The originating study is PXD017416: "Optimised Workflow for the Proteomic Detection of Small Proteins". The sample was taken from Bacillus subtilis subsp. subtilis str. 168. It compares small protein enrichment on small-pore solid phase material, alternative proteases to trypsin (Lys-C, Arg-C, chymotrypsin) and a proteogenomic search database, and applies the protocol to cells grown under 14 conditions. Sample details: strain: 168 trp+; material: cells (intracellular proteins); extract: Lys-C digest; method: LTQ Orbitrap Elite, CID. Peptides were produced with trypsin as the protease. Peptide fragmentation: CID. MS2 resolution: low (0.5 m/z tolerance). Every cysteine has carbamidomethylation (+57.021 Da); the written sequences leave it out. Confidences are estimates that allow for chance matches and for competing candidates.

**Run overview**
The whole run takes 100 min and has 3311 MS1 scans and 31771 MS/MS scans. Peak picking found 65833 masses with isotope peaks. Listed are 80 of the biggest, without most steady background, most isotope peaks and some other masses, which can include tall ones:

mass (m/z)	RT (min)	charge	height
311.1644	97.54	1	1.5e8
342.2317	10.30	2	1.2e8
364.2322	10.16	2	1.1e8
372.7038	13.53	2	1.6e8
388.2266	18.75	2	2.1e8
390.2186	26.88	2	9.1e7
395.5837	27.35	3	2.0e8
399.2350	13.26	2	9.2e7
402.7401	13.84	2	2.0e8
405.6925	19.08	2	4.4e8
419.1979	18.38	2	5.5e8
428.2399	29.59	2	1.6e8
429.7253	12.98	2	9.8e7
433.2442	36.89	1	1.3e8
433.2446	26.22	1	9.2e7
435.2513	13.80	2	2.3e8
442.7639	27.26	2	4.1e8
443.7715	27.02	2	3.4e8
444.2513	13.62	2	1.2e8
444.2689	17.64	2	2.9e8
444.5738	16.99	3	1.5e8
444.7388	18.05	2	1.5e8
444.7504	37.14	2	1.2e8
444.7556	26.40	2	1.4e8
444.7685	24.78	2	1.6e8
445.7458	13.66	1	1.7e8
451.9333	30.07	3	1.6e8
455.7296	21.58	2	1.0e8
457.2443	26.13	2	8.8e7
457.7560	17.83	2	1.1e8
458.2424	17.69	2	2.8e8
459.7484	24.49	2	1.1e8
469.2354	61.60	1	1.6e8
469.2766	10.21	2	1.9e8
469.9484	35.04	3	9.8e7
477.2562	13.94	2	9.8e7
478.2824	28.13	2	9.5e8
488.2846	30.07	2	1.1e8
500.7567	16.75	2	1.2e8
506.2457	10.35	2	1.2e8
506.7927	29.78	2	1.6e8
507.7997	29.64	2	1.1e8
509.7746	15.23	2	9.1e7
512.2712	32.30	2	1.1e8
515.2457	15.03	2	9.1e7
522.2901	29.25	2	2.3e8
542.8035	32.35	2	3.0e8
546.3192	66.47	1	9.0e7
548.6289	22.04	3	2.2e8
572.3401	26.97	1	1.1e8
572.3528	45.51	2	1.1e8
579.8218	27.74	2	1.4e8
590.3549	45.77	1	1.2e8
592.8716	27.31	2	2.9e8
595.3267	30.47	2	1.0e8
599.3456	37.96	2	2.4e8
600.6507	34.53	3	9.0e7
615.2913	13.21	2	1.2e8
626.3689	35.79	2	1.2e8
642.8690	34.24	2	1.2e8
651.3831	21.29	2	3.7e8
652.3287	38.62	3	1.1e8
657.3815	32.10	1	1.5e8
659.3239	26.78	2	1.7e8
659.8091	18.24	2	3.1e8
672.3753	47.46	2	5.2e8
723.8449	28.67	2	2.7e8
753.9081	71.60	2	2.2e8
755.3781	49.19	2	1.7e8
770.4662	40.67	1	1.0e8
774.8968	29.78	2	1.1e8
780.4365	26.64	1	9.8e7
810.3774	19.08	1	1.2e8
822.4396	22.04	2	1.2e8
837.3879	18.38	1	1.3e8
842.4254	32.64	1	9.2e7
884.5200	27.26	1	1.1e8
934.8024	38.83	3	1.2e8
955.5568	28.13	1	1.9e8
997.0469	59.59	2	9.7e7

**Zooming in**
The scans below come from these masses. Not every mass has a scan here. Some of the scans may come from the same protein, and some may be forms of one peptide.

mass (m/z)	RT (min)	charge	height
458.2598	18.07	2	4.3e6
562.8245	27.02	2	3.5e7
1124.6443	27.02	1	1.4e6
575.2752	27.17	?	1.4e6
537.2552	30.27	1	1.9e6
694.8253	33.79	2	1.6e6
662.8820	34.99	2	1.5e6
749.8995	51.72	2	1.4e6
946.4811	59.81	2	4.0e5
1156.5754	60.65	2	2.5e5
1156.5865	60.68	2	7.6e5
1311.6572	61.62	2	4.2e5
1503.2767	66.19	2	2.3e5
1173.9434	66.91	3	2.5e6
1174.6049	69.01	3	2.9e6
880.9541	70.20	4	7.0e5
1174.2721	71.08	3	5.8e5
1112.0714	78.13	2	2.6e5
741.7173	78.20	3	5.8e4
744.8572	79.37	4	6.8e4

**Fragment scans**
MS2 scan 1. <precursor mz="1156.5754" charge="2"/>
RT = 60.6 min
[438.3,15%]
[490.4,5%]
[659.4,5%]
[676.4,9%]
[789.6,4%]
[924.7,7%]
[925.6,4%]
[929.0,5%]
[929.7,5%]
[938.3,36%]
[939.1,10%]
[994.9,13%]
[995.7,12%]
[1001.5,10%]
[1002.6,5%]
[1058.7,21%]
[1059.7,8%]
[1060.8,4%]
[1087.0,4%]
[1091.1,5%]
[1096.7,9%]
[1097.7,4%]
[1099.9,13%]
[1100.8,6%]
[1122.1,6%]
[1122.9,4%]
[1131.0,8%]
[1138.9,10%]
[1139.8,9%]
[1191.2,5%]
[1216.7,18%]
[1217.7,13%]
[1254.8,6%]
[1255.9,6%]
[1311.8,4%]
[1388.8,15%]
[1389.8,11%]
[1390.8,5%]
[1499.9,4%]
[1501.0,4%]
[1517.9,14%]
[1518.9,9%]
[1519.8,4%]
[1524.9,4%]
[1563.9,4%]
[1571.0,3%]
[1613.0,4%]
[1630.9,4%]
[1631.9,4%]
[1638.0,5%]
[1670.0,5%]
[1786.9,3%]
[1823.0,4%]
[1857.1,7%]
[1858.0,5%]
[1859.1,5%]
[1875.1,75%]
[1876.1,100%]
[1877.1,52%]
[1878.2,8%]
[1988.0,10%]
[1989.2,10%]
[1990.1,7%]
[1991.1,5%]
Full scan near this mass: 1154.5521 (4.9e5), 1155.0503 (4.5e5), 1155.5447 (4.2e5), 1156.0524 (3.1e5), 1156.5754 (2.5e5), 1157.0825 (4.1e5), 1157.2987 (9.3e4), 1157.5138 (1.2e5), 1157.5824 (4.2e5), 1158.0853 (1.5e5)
Annotation:
ion	m/z
b4	438.3
y5	490.4
y6-NH3	659.4
y6	676.4
y7	789.6
b8	924.7
b8 M+1	925.6
y18^2	938.3
y19^2	994.9
y9	1001.5
y9 M+1	1002.6
y10	1058.7
y10 M+1	1059.7
b10	1096.7
b10 M+1	1097.7
y21^2	1099.9
y12	1216.7
y12 M+1	1217.7
b12	1254.8
b12 M+1	1255.9
b13	1311.8
y14	1388.8
y14 M+1	1389.8
y15-H2O	1499.9
y15-H2O M+1	1501.0
y15	1517.9
y15 M+1	1518.9
y16-H2O	1613.0
y16	1630.9
y16 M+1	1631.9
b17	1823.0
y18-H2O	1857.1
y18	1875.1
y18 M+1	1876.1
y19	1988.0
y19 M+1	1989.2
Best hit: NPIIPFIEGDGTGPDIWNAASK
Est. probability: 0.99
Protein: Isocitrate dehydrogenase [NADP] (icd, P39126)

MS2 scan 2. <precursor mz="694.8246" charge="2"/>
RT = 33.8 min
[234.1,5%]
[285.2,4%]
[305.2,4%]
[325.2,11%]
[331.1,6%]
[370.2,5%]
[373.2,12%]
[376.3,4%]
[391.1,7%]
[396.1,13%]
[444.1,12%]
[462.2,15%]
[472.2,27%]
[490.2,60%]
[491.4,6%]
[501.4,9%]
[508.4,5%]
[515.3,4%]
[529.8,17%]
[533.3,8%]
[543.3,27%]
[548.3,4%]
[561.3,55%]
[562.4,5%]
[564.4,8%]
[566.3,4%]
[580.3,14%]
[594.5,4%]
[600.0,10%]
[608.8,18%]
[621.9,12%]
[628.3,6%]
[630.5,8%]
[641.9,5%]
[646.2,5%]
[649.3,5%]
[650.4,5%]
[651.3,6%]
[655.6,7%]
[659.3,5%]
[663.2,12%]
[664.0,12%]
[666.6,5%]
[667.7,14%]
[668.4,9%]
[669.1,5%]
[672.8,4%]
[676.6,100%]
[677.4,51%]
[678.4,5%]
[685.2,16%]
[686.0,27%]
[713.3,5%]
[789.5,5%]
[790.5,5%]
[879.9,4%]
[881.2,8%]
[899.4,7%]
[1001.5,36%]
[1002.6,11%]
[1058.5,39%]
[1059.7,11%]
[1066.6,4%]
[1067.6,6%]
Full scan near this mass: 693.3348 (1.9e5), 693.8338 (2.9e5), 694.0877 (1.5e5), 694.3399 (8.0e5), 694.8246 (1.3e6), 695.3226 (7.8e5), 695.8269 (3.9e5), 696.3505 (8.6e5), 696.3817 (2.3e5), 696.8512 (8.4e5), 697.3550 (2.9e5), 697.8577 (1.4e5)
Relative to scan 1, the neutral mass is about 923.50 Da lighter. Recurring here: scan 1's y5, y7, y9 and y10. Shifted by that mass: scan 1's b12 to 331.1 (b4 here), b17 to 899.4 (b9 here).
Annotation:
ion	m/z
y2	234.1
y3	305.2
b4	331.1
b5-H2O	370.2
y4	376.3
y5-H2O	472.2
y5	490.2
y9^2	501.4
y10^2	529.8
y11^2	580.3
y12^2	608.8
y6-NH3	659.3
prec-H2O^2	686.0
b8	713.3
y7	789.5
b9	899.4
y9	1001.5
y9 M+1	1002.6
y10	1058.5
b11-H2O	1066.6
Best hit: GDGTGPDIWNAASK
Est. probability: 0.99
Protein: Isocitrate dehydrogenase [NADP] (icd, P39126)

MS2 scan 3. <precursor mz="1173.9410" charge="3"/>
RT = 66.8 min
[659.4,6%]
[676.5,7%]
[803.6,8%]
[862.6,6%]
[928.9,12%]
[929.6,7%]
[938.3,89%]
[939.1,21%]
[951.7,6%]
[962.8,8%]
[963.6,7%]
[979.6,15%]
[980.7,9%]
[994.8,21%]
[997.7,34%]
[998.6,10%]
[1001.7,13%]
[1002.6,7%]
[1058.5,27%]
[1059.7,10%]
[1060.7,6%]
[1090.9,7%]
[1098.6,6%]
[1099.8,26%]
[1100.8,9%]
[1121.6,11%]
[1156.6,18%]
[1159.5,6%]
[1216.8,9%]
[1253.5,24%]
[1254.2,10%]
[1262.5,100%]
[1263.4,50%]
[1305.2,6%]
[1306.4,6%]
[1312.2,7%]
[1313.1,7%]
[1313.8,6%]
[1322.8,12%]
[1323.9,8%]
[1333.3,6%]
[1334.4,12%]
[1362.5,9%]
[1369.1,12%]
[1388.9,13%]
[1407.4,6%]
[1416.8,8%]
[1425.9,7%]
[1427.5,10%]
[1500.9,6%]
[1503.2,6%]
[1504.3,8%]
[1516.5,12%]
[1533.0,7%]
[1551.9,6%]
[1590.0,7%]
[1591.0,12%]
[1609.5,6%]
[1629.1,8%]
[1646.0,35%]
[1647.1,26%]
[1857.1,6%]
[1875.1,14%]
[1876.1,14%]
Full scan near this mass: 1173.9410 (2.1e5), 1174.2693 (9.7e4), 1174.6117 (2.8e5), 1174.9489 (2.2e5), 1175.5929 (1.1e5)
Relative to scan 1, this peptide measures about 1207.66 Da heavier. The peaks in common include that scan's y9, y10, y12, y14, y18, y18^2, y19^2 and y21^2. Shifted by that mass: that scan's b4 to 1646.0 (b16 here).
Annotation:
ion	m/z
y6-NH3	659.4
y6	676.5
y18^2	938.3
b10-H2O	979.6
y19^2	994.8
b10	997.7
b10 M+1	998.6
y9	1001.7
y9 M+1	1002.6
y10	1058.5
y10 M+1	1059.7
y21^2	1099.8
y22^2	1156.6
y12	1216.8
y24^2	1262.5
y13-H2O	1313.8
b13	1322.8
b13 M+1	1323.9
y26^2	1369.1
y14	1388.9
b15	1533.0
b16	1646.0
b16 M+1	1647.1
y18-H2O	1857.1
y18	1875.1
y18 M+1	1876.1
Best hit: ITVSNGVLNVPNNPIIPFIEGDGTGPDIWNAASK
Est. probability: 0.90
Protein: Isocitrate dehydrogenase [NADP] (icd, P39126)

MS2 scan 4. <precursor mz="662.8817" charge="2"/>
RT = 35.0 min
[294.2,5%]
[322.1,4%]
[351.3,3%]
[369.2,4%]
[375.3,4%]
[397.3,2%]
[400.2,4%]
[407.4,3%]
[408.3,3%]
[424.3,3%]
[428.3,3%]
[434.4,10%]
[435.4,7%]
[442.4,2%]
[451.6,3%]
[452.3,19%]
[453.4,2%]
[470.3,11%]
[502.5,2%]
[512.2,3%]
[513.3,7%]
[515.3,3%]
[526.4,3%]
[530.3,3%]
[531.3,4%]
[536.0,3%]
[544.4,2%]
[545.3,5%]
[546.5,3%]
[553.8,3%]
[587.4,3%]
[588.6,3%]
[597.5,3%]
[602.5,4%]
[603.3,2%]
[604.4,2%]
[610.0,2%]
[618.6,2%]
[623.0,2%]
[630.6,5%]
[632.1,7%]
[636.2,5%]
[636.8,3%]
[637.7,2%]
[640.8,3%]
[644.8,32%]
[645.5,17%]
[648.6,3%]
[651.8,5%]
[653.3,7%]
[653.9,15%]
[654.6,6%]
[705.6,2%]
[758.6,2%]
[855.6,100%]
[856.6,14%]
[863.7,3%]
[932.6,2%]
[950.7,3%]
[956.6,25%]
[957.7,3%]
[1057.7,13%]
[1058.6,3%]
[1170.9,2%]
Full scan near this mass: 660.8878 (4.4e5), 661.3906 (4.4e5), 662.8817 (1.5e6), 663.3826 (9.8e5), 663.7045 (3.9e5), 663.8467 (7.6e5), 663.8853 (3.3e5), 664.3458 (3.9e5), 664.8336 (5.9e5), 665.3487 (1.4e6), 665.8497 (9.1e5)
Annotation:
ion	m/z
b4-H2O	351.3
b4	369.2
y3	375.3
y9^2	428.3
b5-H2O	452.3
b5-H2O M+1	453.4
b5	470.3
y5	545.3
y6	602.5
prec-H2O^2	653.9
y9	855.6
y9 M+1	856.6
b11-H2O	932.6
y10	956.6
y10 M+1	957.7
y11	1057.7
y11 M+1	1058.6
Best hit: GPLTTPVGGGIRSL
Est. probability: 0.99
Protein: Isocitrate dehydrogenase [NADP] (icd, P39126)

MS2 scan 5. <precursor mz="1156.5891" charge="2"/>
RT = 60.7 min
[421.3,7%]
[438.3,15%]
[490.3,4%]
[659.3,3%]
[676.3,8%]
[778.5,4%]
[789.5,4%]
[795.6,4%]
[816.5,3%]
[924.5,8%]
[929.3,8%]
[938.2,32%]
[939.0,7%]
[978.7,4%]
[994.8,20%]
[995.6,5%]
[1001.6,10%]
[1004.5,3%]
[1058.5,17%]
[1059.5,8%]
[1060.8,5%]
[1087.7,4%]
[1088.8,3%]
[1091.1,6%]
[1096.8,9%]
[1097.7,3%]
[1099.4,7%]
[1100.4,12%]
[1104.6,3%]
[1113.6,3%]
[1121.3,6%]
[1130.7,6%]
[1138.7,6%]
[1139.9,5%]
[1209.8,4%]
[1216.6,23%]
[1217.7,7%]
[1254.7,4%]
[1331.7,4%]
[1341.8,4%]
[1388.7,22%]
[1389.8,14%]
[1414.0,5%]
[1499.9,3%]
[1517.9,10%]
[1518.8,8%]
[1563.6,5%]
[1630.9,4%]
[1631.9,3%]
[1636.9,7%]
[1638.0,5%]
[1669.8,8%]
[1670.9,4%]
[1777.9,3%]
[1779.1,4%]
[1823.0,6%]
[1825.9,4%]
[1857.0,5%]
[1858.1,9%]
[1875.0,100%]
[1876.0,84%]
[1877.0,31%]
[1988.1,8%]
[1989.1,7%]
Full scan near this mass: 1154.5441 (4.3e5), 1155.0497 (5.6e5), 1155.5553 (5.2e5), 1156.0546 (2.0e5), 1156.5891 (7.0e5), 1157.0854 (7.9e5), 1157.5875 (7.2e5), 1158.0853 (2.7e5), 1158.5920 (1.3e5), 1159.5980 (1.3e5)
The same precursor as scan 1 and at about the same time. The peaks in common include that scan's y12, y14, y15, y16, y18, y18^2, y19 and y19^2.
Annotation:
ion	m/z
b4-NH3	421.3
b4	438.3
y5	490.3
y6-NH3	659.3
y6	676.3
b7-NH3	778.5
y7	789.5
b7	795.6
b8	924.5
y18^2	938.2
y19^2	994.8
y9	1001.6
y10	1058.5
y10 M+1	1059.5
b10	1096.8
b10 M+1	1097.7
y12	1216.6
y12 M+1	1217.7
b12	1254.7
y13	1331.7
y14	1388.7
y14 M+1	1389.8
y15	1517.9
y15 M+1	1518.8
y16	1630.9
y16 M+1	1631.9
b16	1636.9
b16 M+1	1638.0
y17	1777.9
b17	1823.0
y18-H2O	1857.0
y18-NH3	1858.1
y18	1875.0
y18 M+1	1876.0
y19	1988.1
y19 M+1	1989.1
Best hit: NPIIPFIEGDGTGPDIWNAASK
Est. probability: 0.90
Protein: Isocitrate dehydrogenase [NADP] (icd, P39126)

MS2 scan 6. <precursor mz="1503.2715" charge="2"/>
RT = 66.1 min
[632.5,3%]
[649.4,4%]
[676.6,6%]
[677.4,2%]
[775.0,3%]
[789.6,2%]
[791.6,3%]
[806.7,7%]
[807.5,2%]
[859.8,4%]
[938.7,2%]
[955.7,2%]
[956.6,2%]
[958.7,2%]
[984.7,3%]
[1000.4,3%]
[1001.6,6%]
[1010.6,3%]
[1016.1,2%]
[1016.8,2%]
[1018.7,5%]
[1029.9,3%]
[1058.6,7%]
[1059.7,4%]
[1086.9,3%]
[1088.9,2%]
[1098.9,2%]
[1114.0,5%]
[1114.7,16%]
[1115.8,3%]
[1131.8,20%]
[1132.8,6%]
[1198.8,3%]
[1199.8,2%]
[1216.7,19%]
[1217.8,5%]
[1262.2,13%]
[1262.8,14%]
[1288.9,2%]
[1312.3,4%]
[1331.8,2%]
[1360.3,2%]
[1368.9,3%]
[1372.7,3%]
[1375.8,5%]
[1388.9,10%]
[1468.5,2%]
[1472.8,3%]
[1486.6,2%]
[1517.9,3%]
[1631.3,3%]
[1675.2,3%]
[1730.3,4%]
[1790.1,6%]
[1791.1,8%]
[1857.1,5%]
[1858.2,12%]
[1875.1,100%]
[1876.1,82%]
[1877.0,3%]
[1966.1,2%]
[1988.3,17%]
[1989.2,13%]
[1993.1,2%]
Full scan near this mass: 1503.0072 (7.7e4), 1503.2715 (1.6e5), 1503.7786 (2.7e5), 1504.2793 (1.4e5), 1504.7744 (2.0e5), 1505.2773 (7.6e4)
Compared with scan 3, the neutral mass is about 514.27 Da lighter. Shared peaks include that scan's y10, y12, y14, y18, y24^2 and y26^2. Shifted by that mass: that scan's b15 to 1018.7 (b10 here), b16 to 1131.8 (b11 here).
Annotation:
ion	m/z
y7	789.6
b8-NH3	791.6
y9-NH3	984.7
b10	1018.7
y10	1058.6
y10 M+1	1059.7
b11-NH3	1114.7
b11-NH3 M+1	1115.8
b11	1131.8
b11 M+1	1132.8
y12-H2O	1198.8
y12	1216.7
y12 M+1	1217.8
y24^2	1262.2
y13	1331.8
y26^2	1368.9
b13	1375.8
y14	1388.9
y15	1517.9
b16	1675.2
b17	1790.1
y18-H2O	1857.1
y18	1875.1
y18 M+1	1876.1
y19 or b20-NH3	1988.3
Best hit: GVLNVPNNPIIPFIEGDGTGPDIWNAASK
Est. probability: 0.90
Protein: Isocitrate dehydrogenase [NADP] (icd, P39126)

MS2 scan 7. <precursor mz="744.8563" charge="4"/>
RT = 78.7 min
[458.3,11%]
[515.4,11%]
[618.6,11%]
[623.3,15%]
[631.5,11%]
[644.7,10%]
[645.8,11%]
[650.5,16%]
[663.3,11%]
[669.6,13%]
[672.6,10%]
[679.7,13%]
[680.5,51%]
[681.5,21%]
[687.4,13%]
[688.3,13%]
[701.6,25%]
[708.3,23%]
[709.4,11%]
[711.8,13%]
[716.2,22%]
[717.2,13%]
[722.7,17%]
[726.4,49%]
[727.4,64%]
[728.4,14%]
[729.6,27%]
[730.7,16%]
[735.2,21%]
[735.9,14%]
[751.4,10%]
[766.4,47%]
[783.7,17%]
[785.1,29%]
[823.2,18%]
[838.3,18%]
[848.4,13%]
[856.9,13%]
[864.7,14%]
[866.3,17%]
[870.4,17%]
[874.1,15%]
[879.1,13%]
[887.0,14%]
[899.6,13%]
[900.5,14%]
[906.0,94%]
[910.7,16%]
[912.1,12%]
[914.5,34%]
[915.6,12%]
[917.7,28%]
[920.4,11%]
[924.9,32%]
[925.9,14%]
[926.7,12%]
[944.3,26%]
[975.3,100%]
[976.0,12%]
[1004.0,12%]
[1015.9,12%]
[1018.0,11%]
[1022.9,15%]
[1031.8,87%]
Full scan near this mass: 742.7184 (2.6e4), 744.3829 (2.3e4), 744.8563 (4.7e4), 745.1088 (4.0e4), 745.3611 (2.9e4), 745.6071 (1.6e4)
Annotation:
ion	m/z
y5	623.3
y6	680.5
y7	751.4
b19^3	766.4
y15^2	887.0
y8	914.5
y8 M+1	915.6
b16^2	975.3
b17^2	1031.8
Best hit: RPEDTDMVIFR(cit)ENTEDIYAGIEYAK
Est. probability: 0.70
Alternative assignments: RPEDTDMVIFREN(deam)TEDIYAGIEYAK (confidence 0.15); RPEDTDMVIFRENTEDIYAGIEYAK as its M+1 isotope (confidence 0.05)
Protein: Isocitrate dehydrogenase [NADP] (icd, P39126)

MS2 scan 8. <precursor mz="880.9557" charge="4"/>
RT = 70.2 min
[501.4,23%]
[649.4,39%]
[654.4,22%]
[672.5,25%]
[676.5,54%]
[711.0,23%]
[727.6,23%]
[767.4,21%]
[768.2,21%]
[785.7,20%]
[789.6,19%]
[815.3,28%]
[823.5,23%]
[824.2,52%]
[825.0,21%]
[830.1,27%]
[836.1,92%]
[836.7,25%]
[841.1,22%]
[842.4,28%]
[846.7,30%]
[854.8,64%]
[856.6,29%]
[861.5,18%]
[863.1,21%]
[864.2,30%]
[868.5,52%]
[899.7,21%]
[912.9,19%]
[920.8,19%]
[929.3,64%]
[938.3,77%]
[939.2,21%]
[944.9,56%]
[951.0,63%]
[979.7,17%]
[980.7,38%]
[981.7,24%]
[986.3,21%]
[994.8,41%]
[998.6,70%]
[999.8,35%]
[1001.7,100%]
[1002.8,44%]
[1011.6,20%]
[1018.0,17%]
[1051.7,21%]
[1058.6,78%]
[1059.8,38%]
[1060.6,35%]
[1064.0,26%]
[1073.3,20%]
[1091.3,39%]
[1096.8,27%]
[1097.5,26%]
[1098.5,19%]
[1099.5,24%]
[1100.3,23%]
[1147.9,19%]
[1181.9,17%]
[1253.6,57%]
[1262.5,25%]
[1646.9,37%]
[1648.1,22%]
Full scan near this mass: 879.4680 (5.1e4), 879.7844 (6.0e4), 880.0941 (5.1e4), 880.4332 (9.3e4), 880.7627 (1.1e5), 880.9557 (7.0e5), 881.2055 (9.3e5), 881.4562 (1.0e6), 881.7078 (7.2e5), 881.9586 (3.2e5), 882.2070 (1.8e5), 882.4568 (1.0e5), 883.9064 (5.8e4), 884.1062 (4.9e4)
Compared with scan 3, the neutral mass is about 0.99 Da heavier. The peaks in common include scan 3's y6, y9, y10, y18^2, y19^2, y21^2 and y24^2.
Annotation:
ion	m/z
y9^2	501.4
b7-H2O	654.4
b7	672.5
y6	676.5
b14^2	711.0
b8-H2O or b15^2	767.4
y7	789.6
b9	899.7
y18^2	938.3
b10-H2O	980.7
b10-H2O M+1	981.7
y19^2	994.8
b10	998.6
b10 M+1	999.8
y9	1001.7
y10	1058.6
y10 M+1	1059.8
y21^2	1099.5
b23^2	1181.9
y24^2	1262.5
Best hit: ITVSN(deam)GVLNVPNNPIIPFIEGDGTGPDIWNAASK
Est. probability: 0.75
Protein: Isocitrate dehydrogenase [NADP] (icd, P39126), if the peptide is right

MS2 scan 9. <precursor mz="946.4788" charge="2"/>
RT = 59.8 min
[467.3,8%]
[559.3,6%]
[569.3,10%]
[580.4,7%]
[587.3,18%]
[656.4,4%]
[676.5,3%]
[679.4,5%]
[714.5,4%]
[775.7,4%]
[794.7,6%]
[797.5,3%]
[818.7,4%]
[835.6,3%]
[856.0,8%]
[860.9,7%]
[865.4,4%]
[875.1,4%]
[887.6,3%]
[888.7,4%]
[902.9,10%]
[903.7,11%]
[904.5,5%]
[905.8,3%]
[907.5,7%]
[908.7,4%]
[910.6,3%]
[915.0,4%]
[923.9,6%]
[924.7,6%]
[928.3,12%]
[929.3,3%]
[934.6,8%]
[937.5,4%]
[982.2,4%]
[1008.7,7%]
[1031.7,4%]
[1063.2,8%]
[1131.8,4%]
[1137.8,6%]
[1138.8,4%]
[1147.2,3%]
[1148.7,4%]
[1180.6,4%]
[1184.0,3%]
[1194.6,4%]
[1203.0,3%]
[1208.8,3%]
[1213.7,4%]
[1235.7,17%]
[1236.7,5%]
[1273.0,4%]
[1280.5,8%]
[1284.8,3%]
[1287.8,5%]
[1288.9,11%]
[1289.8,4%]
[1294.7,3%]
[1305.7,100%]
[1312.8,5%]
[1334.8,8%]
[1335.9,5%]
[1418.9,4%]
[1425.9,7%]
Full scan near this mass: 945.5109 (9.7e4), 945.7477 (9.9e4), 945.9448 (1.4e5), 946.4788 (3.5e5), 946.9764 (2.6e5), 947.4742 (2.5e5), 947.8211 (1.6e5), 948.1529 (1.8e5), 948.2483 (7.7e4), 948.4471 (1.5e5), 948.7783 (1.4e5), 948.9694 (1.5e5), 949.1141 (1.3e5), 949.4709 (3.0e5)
Annotation:
ion	m/z
y3	467.3
a5	559.3
b5-H2O	569.3
y4	580.4
b5	587.3
a6	656.4
y5	679.4
y7	907.5
y8	1008.7
y10	1208.8
b11	1213.7
y11-H2O	1287.8
y11-NH3	1288.9
y11-NH3 M+1	1289.8
b12-H2O	1294.7
y11	1305.7
b12	1312.8
y12	1418.9
b13	1425.9
Best hit: TGEWLPAETLDVIREY
Est. probability: 0.99
Protein: Isocitrate dehydrogenase [NADP] (icd, P39126)

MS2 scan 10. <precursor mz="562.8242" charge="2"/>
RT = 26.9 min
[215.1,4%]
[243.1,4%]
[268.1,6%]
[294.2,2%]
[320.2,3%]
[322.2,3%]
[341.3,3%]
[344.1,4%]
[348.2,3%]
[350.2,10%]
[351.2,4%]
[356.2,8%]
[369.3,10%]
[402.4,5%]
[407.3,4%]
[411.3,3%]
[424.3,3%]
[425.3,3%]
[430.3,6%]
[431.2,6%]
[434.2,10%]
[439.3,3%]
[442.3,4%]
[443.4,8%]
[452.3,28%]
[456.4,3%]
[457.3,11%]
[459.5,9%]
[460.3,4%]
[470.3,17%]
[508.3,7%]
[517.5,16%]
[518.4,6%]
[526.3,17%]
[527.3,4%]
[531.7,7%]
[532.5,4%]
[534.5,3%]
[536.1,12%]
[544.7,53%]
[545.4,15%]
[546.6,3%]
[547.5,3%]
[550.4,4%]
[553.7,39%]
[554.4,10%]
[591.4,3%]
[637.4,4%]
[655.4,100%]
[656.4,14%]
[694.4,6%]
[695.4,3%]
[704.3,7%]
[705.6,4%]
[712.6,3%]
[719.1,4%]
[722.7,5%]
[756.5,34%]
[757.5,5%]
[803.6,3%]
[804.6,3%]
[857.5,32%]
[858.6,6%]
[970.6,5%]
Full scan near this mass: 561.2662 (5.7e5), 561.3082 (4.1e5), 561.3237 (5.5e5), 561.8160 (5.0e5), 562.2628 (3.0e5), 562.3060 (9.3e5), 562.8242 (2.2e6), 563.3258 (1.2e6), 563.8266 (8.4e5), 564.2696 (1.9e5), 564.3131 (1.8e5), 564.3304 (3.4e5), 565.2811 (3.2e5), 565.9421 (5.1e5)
Relative to scan 4, this peptide measures about 200.12 Da lighter. Recurring here: that scan's b4 and b5. Shifted by that mass: that scan's y9 to 655.4 (y7 here), y10 to 756.5 (y8 here), y11 to 857.5 (y9 here).
Annotation:
ion	m/z
b3	268.1
a4	341.3
b4	369.3
b5-H2O	452.3
b5	470.3
prec-H2O^2	553.7
y7-H2O	637.4
y7	655.4
y7 M+1	656.4
y8	756.5
y8 M+1	757.5
y9	857.5
y9 M+1	858.6
y10	970.6
Best hit: GPLTTPVGGGIR
Est. probability: 0.99
Protein: Isocitrate dehydrogenase [NADP] (icd, P39126)

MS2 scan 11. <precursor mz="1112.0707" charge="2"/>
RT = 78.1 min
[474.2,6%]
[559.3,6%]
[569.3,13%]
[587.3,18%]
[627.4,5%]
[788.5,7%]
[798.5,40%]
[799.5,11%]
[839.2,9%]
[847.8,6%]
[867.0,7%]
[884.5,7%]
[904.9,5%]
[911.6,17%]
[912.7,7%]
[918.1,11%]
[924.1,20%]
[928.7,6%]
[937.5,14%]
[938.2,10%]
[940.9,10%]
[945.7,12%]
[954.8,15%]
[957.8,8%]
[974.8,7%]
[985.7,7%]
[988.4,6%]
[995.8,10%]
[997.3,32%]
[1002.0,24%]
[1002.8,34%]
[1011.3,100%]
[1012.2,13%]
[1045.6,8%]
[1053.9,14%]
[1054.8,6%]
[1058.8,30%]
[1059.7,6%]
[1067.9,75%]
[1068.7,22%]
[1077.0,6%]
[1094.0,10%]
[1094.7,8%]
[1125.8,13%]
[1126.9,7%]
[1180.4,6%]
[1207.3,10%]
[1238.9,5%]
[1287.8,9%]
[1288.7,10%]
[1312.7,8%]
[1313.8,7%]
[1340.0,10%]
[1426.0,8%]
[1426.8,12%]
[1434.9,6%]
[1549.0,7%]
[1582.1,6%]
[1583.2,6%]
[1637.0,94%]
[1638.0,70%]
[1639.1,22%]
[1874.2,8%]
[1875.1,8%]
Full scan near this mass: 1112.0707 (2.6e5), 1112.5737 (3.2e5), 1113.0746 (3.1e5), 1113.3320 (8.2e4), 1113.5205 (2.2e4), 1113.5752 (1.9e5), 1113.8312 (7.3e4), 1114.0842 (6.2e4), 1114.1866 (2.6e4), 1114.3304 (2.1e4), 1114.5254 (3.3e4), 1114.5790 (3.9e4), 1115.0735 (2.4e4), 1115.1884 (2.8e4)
Compared with scan 9, this peptide measures about 331.18 Da heavier. Recurring here: that scan's b5 and b12. Shifted by that mass: scan 9's y3 to 798.5 (y6 here), y4 to 911.6 (y7 here), y7 to 1238.9 (y10 here), y8 to 1340.0 (y11 here), y11 to 1637.0 (y14 here).
Annotation:
ion	m/z
b4	474.2
a5	559.3
b5-H2O	569.3
b5	587.3
y6	798.5
y6 M+1	799.5
b8	884.5
y7	911.6
y7 M+1	912.7
b16^2	937.5
b9	985.7
b17^2	1011.3
b18-H2O^2	1058.8
b18^2	1067.9
y9	1125.8
y9 M+1	1126.9
y10	1238.9
b12	1312.7
b12 M+1	1313.8
y11	1340.0
b14	1582.1
b14 M+1	1583.2
y14	1637.0
y14 M+1	1638.0
b16	1874.2
b16 M+1	1875.1
Best hit: TGEWLPAETLDVIREYFIA
Est. probability: 0.99
Protein: Isocitrate dehydrogenase [NADP] (icd, P39126)

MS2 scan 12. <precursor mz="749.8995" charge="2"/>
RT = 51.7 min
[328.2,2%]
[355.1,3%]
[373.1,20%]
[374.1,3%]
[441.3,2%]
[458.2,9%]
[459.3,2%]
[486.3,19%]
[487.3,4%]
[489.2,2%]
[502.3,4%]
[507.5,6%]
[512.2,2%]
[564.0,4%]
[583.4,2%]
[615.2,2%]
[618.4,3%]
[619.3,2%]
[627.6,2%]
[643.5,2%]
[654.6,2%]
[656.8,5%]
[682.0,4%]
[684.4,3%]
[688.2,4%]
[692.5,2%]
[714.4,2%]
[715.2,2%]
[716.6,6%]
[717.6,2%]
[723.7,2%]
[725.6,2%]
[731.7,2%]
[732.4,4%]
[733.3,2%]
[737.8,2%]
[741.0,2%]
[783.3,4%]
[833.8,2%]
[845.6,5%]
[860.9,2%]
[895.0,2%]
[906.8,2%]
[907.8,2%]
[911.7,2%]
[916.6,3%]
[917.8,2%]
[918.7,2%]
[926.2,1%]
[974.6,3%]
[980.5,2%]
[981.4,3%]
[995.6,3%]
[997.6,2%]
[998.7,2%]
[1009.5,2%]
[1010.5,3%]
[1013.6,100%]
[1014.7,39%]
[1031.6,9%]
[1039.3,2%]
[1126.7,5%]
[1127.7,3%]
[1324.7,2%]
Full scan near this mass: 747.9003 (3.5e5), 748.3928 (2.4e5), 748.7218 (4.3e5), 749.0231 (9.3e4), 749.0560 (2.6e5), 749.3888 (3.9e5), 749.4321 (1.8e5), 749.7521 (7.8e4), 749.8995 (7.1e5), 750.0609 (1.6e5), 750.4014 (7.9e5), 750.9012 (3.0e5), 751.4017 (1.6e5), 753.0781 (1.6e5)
Annotation:
ion	m/z
b3-H2O	355.1
b3	373.1
b3 M+1	374.1
a4	458.2
b4	486.3
b4 M+1	487.3
y4	502.3
y9^2	507.5
y10^2	564.0
y11^2	656.8
y6	716.6
y6 M+1	717.6
prec-H2O^2	741.0
b7	783.3
y7	845.6
y8	916.6
y9-H2O	995.6
b9	997.6
b9 M+1	998.7
y9	1013.6
y9 M+1	1014.7
y10	1126.7
y10 M+1	1127.7
b12	1324.7
Best hit: GEWLPAETLDVIR
Est. probability: 0.99
Protein: Isocitrate dehydrogenase [NADP] (icd, P39126)

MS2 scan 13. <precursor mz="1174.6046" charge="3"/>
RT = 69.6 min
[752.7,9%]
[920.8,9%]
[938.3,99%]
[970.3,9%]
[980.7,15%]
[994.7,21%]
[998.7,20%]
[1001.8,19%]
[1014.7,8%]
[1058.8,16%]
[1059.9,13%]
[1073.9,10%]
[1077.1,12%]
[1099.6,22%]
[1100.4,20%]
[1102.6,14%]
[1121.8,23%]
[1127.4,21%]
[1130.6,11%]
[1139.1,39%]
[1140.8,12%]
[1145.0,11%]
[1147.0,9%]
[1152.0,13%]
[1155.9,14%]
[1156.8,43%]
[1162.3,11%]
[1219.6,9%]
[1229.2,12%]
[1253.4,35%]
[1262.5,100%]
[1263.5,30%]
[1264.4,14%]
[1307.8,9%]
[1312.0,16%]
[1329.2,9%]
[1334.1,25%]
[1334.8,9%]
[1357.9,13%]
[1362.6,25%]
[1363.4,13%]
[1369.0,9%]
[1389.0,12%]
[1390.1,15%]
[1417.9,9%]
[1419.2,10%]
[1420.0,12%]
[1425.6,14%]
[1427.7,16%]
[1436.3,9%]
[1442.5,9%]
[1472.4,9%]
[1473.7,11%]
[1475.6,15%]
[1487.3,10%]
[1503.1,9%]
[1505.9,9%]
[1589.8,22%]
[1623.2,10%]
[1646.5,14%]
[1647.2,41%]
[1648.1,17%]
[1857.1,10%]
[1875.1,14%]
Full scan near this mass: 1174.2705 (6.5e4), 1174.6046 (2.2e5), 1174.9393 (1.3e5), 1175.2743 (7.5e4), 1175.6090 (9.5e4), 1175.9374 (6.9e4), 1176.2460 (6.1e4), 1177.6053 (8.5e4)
Annotation:
ion	m/z
y18^2	938.3
b10-H2O	980.7
y19^2	994.7
b10	998.7
y9	1001.8
y10	1058.8
y10 M+1	1059.9
y22^2	1156.8
y24-H2O^2	1253.4
y24^2	1262.5
y25^2	1312.0
b27-H2O^2	1357.9
y26^2	1369.0
y14	1389.0
y27^2	1425.6
b16	1647.2
b16 M+1	1648.1
y18	1875.1
Best hit: ITVSN(deam)GVLNVPNNPIIPFIEGDGTGPDIWNAASK as its M+1 isotope
Est. probability: 0.35
Alternative assignments: ITVSN(deam)GVLNVPN(deam)NPIIPFIEGDGTGPDIWNAASK (confidence 0.25); ITVSN(deam)GVLNVPNN(deam)PIIPFIEGDGTGPDIWNAASK (confidence 0.15); ITVSNGVLNVPNN(deam)PIIPFIEGDGTGPDIWNAASK as its M+1 isotope (confidence 0.10)
Protein: Isocitrate dehydrogenase [NADP] (icd, P39126)

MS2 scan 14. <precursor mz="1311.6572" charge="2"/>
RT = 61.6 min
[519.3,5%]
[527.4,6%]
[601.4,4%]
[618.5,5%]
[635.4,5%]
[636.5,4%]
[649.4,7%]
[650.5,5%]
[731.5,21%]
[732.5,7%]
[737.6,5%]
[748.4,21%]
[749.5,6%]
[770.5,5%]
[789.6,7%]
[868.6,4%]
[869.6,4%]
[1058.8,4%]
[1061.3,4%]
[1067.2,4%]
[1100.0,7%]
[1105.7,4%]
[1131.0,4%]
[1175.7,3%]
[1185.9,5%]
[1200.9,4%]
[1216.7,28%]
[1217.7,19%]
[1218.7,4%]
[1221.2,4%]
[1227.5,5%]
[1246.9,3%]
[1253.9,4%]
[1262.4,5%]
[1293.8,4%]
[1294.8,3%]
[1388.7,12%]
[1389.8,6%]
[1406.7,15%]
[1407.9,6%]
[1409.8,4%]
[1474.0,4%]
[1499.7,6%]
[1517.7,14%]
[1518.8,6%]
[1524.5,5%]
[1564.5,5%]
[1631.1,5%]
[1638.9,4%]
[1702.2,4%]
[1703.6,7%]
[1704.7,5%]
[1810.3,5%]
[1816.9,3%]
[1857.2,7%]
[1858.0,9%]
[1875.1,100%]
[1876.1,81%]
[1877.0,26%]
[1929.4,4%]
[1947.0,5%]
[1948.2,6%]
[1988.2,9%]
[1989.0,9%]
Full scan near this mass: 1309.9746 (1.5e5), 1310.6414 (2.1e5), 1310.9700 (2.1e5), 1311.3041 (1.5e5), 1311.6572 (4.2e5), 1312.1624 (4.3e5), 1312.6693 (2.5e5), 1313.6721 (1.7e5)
Compared with scan 5, the neutral mass is about 310.14 Da heavier. Shared peaks include that scan's y7, y14, y15, y18 and y19. Moved by the same mass: that scan's b4 to 748.4 (b7 here), b7 to 1105.7 (b10 here), b10 to 1406.7 (b13 here), b16 to 1947.0 (b19 here).
Annotation:
ion	m/z
b6-NH3	618.5
b6	635.4
b7-NH3	731.5
b7-NH3 M+1	732.5
b7	748.4
b7 M+1	749.5
y7	789.6
b10	1105.7
y12 or b11-H2O	1216.7
y24^2	1262.4
y14	1388.7
b13	1406.7
b13 M+1	1407.9
y15-H2O	1499.7
y15	1517.7
y15 M+1	1518.8
b18-NH3	1816.9
y18	1875.1
y18 M+1	1876.1
b19	1947.0
y19	1988.2
y19 M+1	1989.0
Best hit: VPNNPIIPFIEGDGTGPDIWNAASK
Est. probability: 0.90
Protein: Isocitrate dehydrogenase [NADP] (icd, P39126)

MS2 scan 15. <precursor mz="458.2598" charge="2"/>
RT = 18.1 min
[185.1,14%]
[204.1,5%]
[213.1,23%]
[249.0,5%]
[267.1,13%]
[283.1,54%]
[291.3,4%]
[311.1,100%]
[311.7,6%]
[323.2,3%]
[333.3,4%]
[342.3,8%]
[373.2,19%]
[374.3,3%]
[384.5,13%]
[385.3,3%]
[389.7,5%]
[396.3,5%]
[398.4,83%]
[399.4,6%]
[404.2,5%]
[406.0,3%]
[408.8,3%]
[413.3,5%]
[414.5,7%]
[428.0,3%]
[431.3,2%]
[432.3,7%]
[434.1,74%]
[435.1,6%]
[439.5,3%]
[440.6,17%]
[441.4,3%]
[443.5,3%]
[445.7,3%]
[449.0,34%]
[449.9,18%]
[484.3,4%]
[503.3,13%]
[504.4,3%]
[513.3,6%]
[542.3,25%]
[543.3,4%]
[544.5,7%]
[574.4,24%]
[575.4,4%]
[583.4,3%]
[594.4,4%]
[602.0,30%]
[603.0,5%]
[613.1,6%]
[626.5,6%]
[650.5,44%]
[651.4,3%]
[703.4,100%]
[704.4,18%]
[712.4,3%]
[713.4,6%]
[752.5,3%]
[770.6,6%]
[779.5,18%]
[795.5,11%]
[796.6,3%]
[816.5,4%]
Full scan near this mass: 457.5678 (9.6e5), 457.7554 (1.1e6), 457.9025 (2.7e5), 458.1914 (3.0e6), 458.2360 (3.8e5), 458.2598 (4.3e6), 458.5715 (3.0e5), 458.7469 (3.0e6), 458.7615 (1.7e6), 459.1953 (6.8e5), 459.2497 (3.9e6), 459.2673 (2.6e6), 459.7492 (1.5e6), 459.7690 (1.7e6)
Annotation: no ion series assigned
Best hit: unknown

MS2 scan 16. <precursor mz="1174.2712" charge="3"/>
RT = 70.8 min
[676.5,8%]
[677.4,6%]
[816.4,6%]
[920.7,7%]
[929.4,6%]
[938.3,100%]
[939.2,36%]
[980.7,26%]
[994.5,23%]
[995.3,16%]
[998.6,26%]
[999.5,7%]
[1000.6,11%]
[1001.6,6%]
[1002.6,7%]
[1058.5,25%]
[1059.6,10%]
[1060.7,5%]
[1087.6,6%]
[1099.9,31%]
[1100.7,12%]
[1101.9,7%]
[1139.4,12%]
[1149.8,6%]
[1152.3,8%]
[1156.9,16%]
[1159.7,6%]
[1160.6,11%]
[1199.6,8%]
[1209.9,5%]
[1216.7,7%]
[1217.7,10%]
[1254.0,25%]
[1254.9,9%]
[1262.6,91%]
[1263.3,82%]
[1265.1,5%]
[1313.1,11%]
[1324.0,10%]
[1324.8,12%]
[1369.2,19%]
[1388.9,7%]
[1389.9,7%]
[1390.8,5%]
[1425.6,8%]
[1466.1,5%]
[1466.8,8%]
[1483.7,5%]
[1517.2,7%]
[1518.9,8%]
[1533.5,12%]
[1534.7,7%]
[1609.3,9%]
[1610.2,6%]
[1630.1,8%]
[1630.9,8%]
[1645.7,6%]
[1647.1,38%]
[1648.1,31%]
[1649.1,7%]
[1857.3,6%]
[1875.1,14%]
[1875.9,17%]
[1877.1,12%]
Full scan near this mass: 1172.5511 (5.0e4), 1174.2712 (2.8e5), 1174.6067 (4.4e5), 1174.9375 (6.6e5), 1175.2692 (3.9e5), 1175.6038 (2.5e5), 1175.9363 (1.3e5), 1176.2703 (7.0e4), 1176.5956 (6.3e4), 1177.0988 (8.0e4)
Annotation:
ion	m/z
y6	676.5
y18^2	938.3
b10-H2O	980.7
y19^2	994.5
b10	998.6
b10 M+1	999.5
b19^2	1002.6
y10	1058.5
y10 M+1	1059.6
y21^2	1099.9
y22^2	1156.9
y11	1159.7
y12-NH3	1199.6
b12	1209.9
y12	1216.7
y24^2	1262.6
y26^2	1369.2
y14	1388.9
y27^2	1425.6
b16-NH3	1630.1
b16	1647.1
b16 M+1	1648.1
y18	1875.1
y18 M+1	1875.9
Best hit: ITVSNGVLN(deam)VPNNPIIPFIEGDGTGPDIWNAASK
Est. probability: 0.45
Alternative assignments: ITVSN(deam)GVLNVPNNPIIPFIEGDGTGPDIWNAASK (confidence 0.20); ITVSNGVLNVPN(deam)NPIIPFIEGDGTGPDIWNAASK (confidence 0.15); ITVSNGVLNVPNN(deam)PIIPFIEGDGTGPDIWNAASK (confidence 0.10)
Protein: Isocitrate dehydrogenase [NADP] (icd, P39126)

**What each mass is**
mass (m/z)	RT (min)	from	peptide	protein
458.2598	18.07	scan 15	not assigned	-
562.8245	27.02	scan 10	GPLTTPVGGGIR	icd
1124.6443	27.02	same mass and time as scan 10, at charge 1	GPLTTPVGGGIR	icd
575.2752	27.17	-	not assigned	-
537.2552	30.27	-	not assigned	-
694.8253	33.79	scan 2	GDGTGPDIWNAASK	icd
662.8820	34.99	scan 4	GPLTTPVGGGIRSL	icd
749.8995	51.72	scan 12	GEWLPAETLDVIR	icd
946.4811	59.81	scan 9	TGEWLPAETLDVIREY	icd
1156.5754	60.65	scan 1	NPIIPFIEGDGTGPDIWNAASK	icd
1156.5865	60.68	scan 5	NPIIPFIEGDGTGPDIWNAASK	icd
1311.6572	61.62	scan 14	VPNNPIIPFIEGDGTGPDIWNAASK	icd
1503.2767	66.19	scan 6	GVLNVPNNPIIPFIEGDGTGPDIWNAASK	icd
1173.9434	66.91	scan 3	ITVSNGVLNVPNNPIIPFIEGDGTGPDIWNAASK	icd
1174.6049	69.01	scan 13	ITVSN(deam)GVLNVPNNPIIPFIEGDGTGPDIWNAASK as its M+1 isotope (modification uncertain)	icd
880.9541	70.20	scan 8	ITVSN(deam)GVLNVPNNPIIPFIEGDGTGPDIWNAASK (uncertain)	icd, if the peptide is right
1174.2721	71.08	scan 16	ITVSNGVLN(deam)VPNNPIIPFIEGDGTGPDIWNAASK (site uncertain)	icd
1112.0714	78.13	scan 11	TGEWLPAETLDVIREYFIA	icd
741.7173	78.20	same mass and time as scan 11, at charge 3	TGEWLPAETLDVIREYFIA	icd
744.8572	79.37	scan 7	RPEDTDMVIFR(cit)ENTEDIYAGIEYAK (modification uncertain)	icd

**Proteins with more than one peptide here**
- Scans 1, 2, 3, 4, 5, 6, 7, 9, 10, 11, 12, 13, 14 and 16: 11 peptides of Isocitrate dehydrogenase [NADP] (icd, P39126). These scans cover residues 7-40, 71-89, 92-105 and 134-158 of its 423 residues. Scan 8 may belong here too.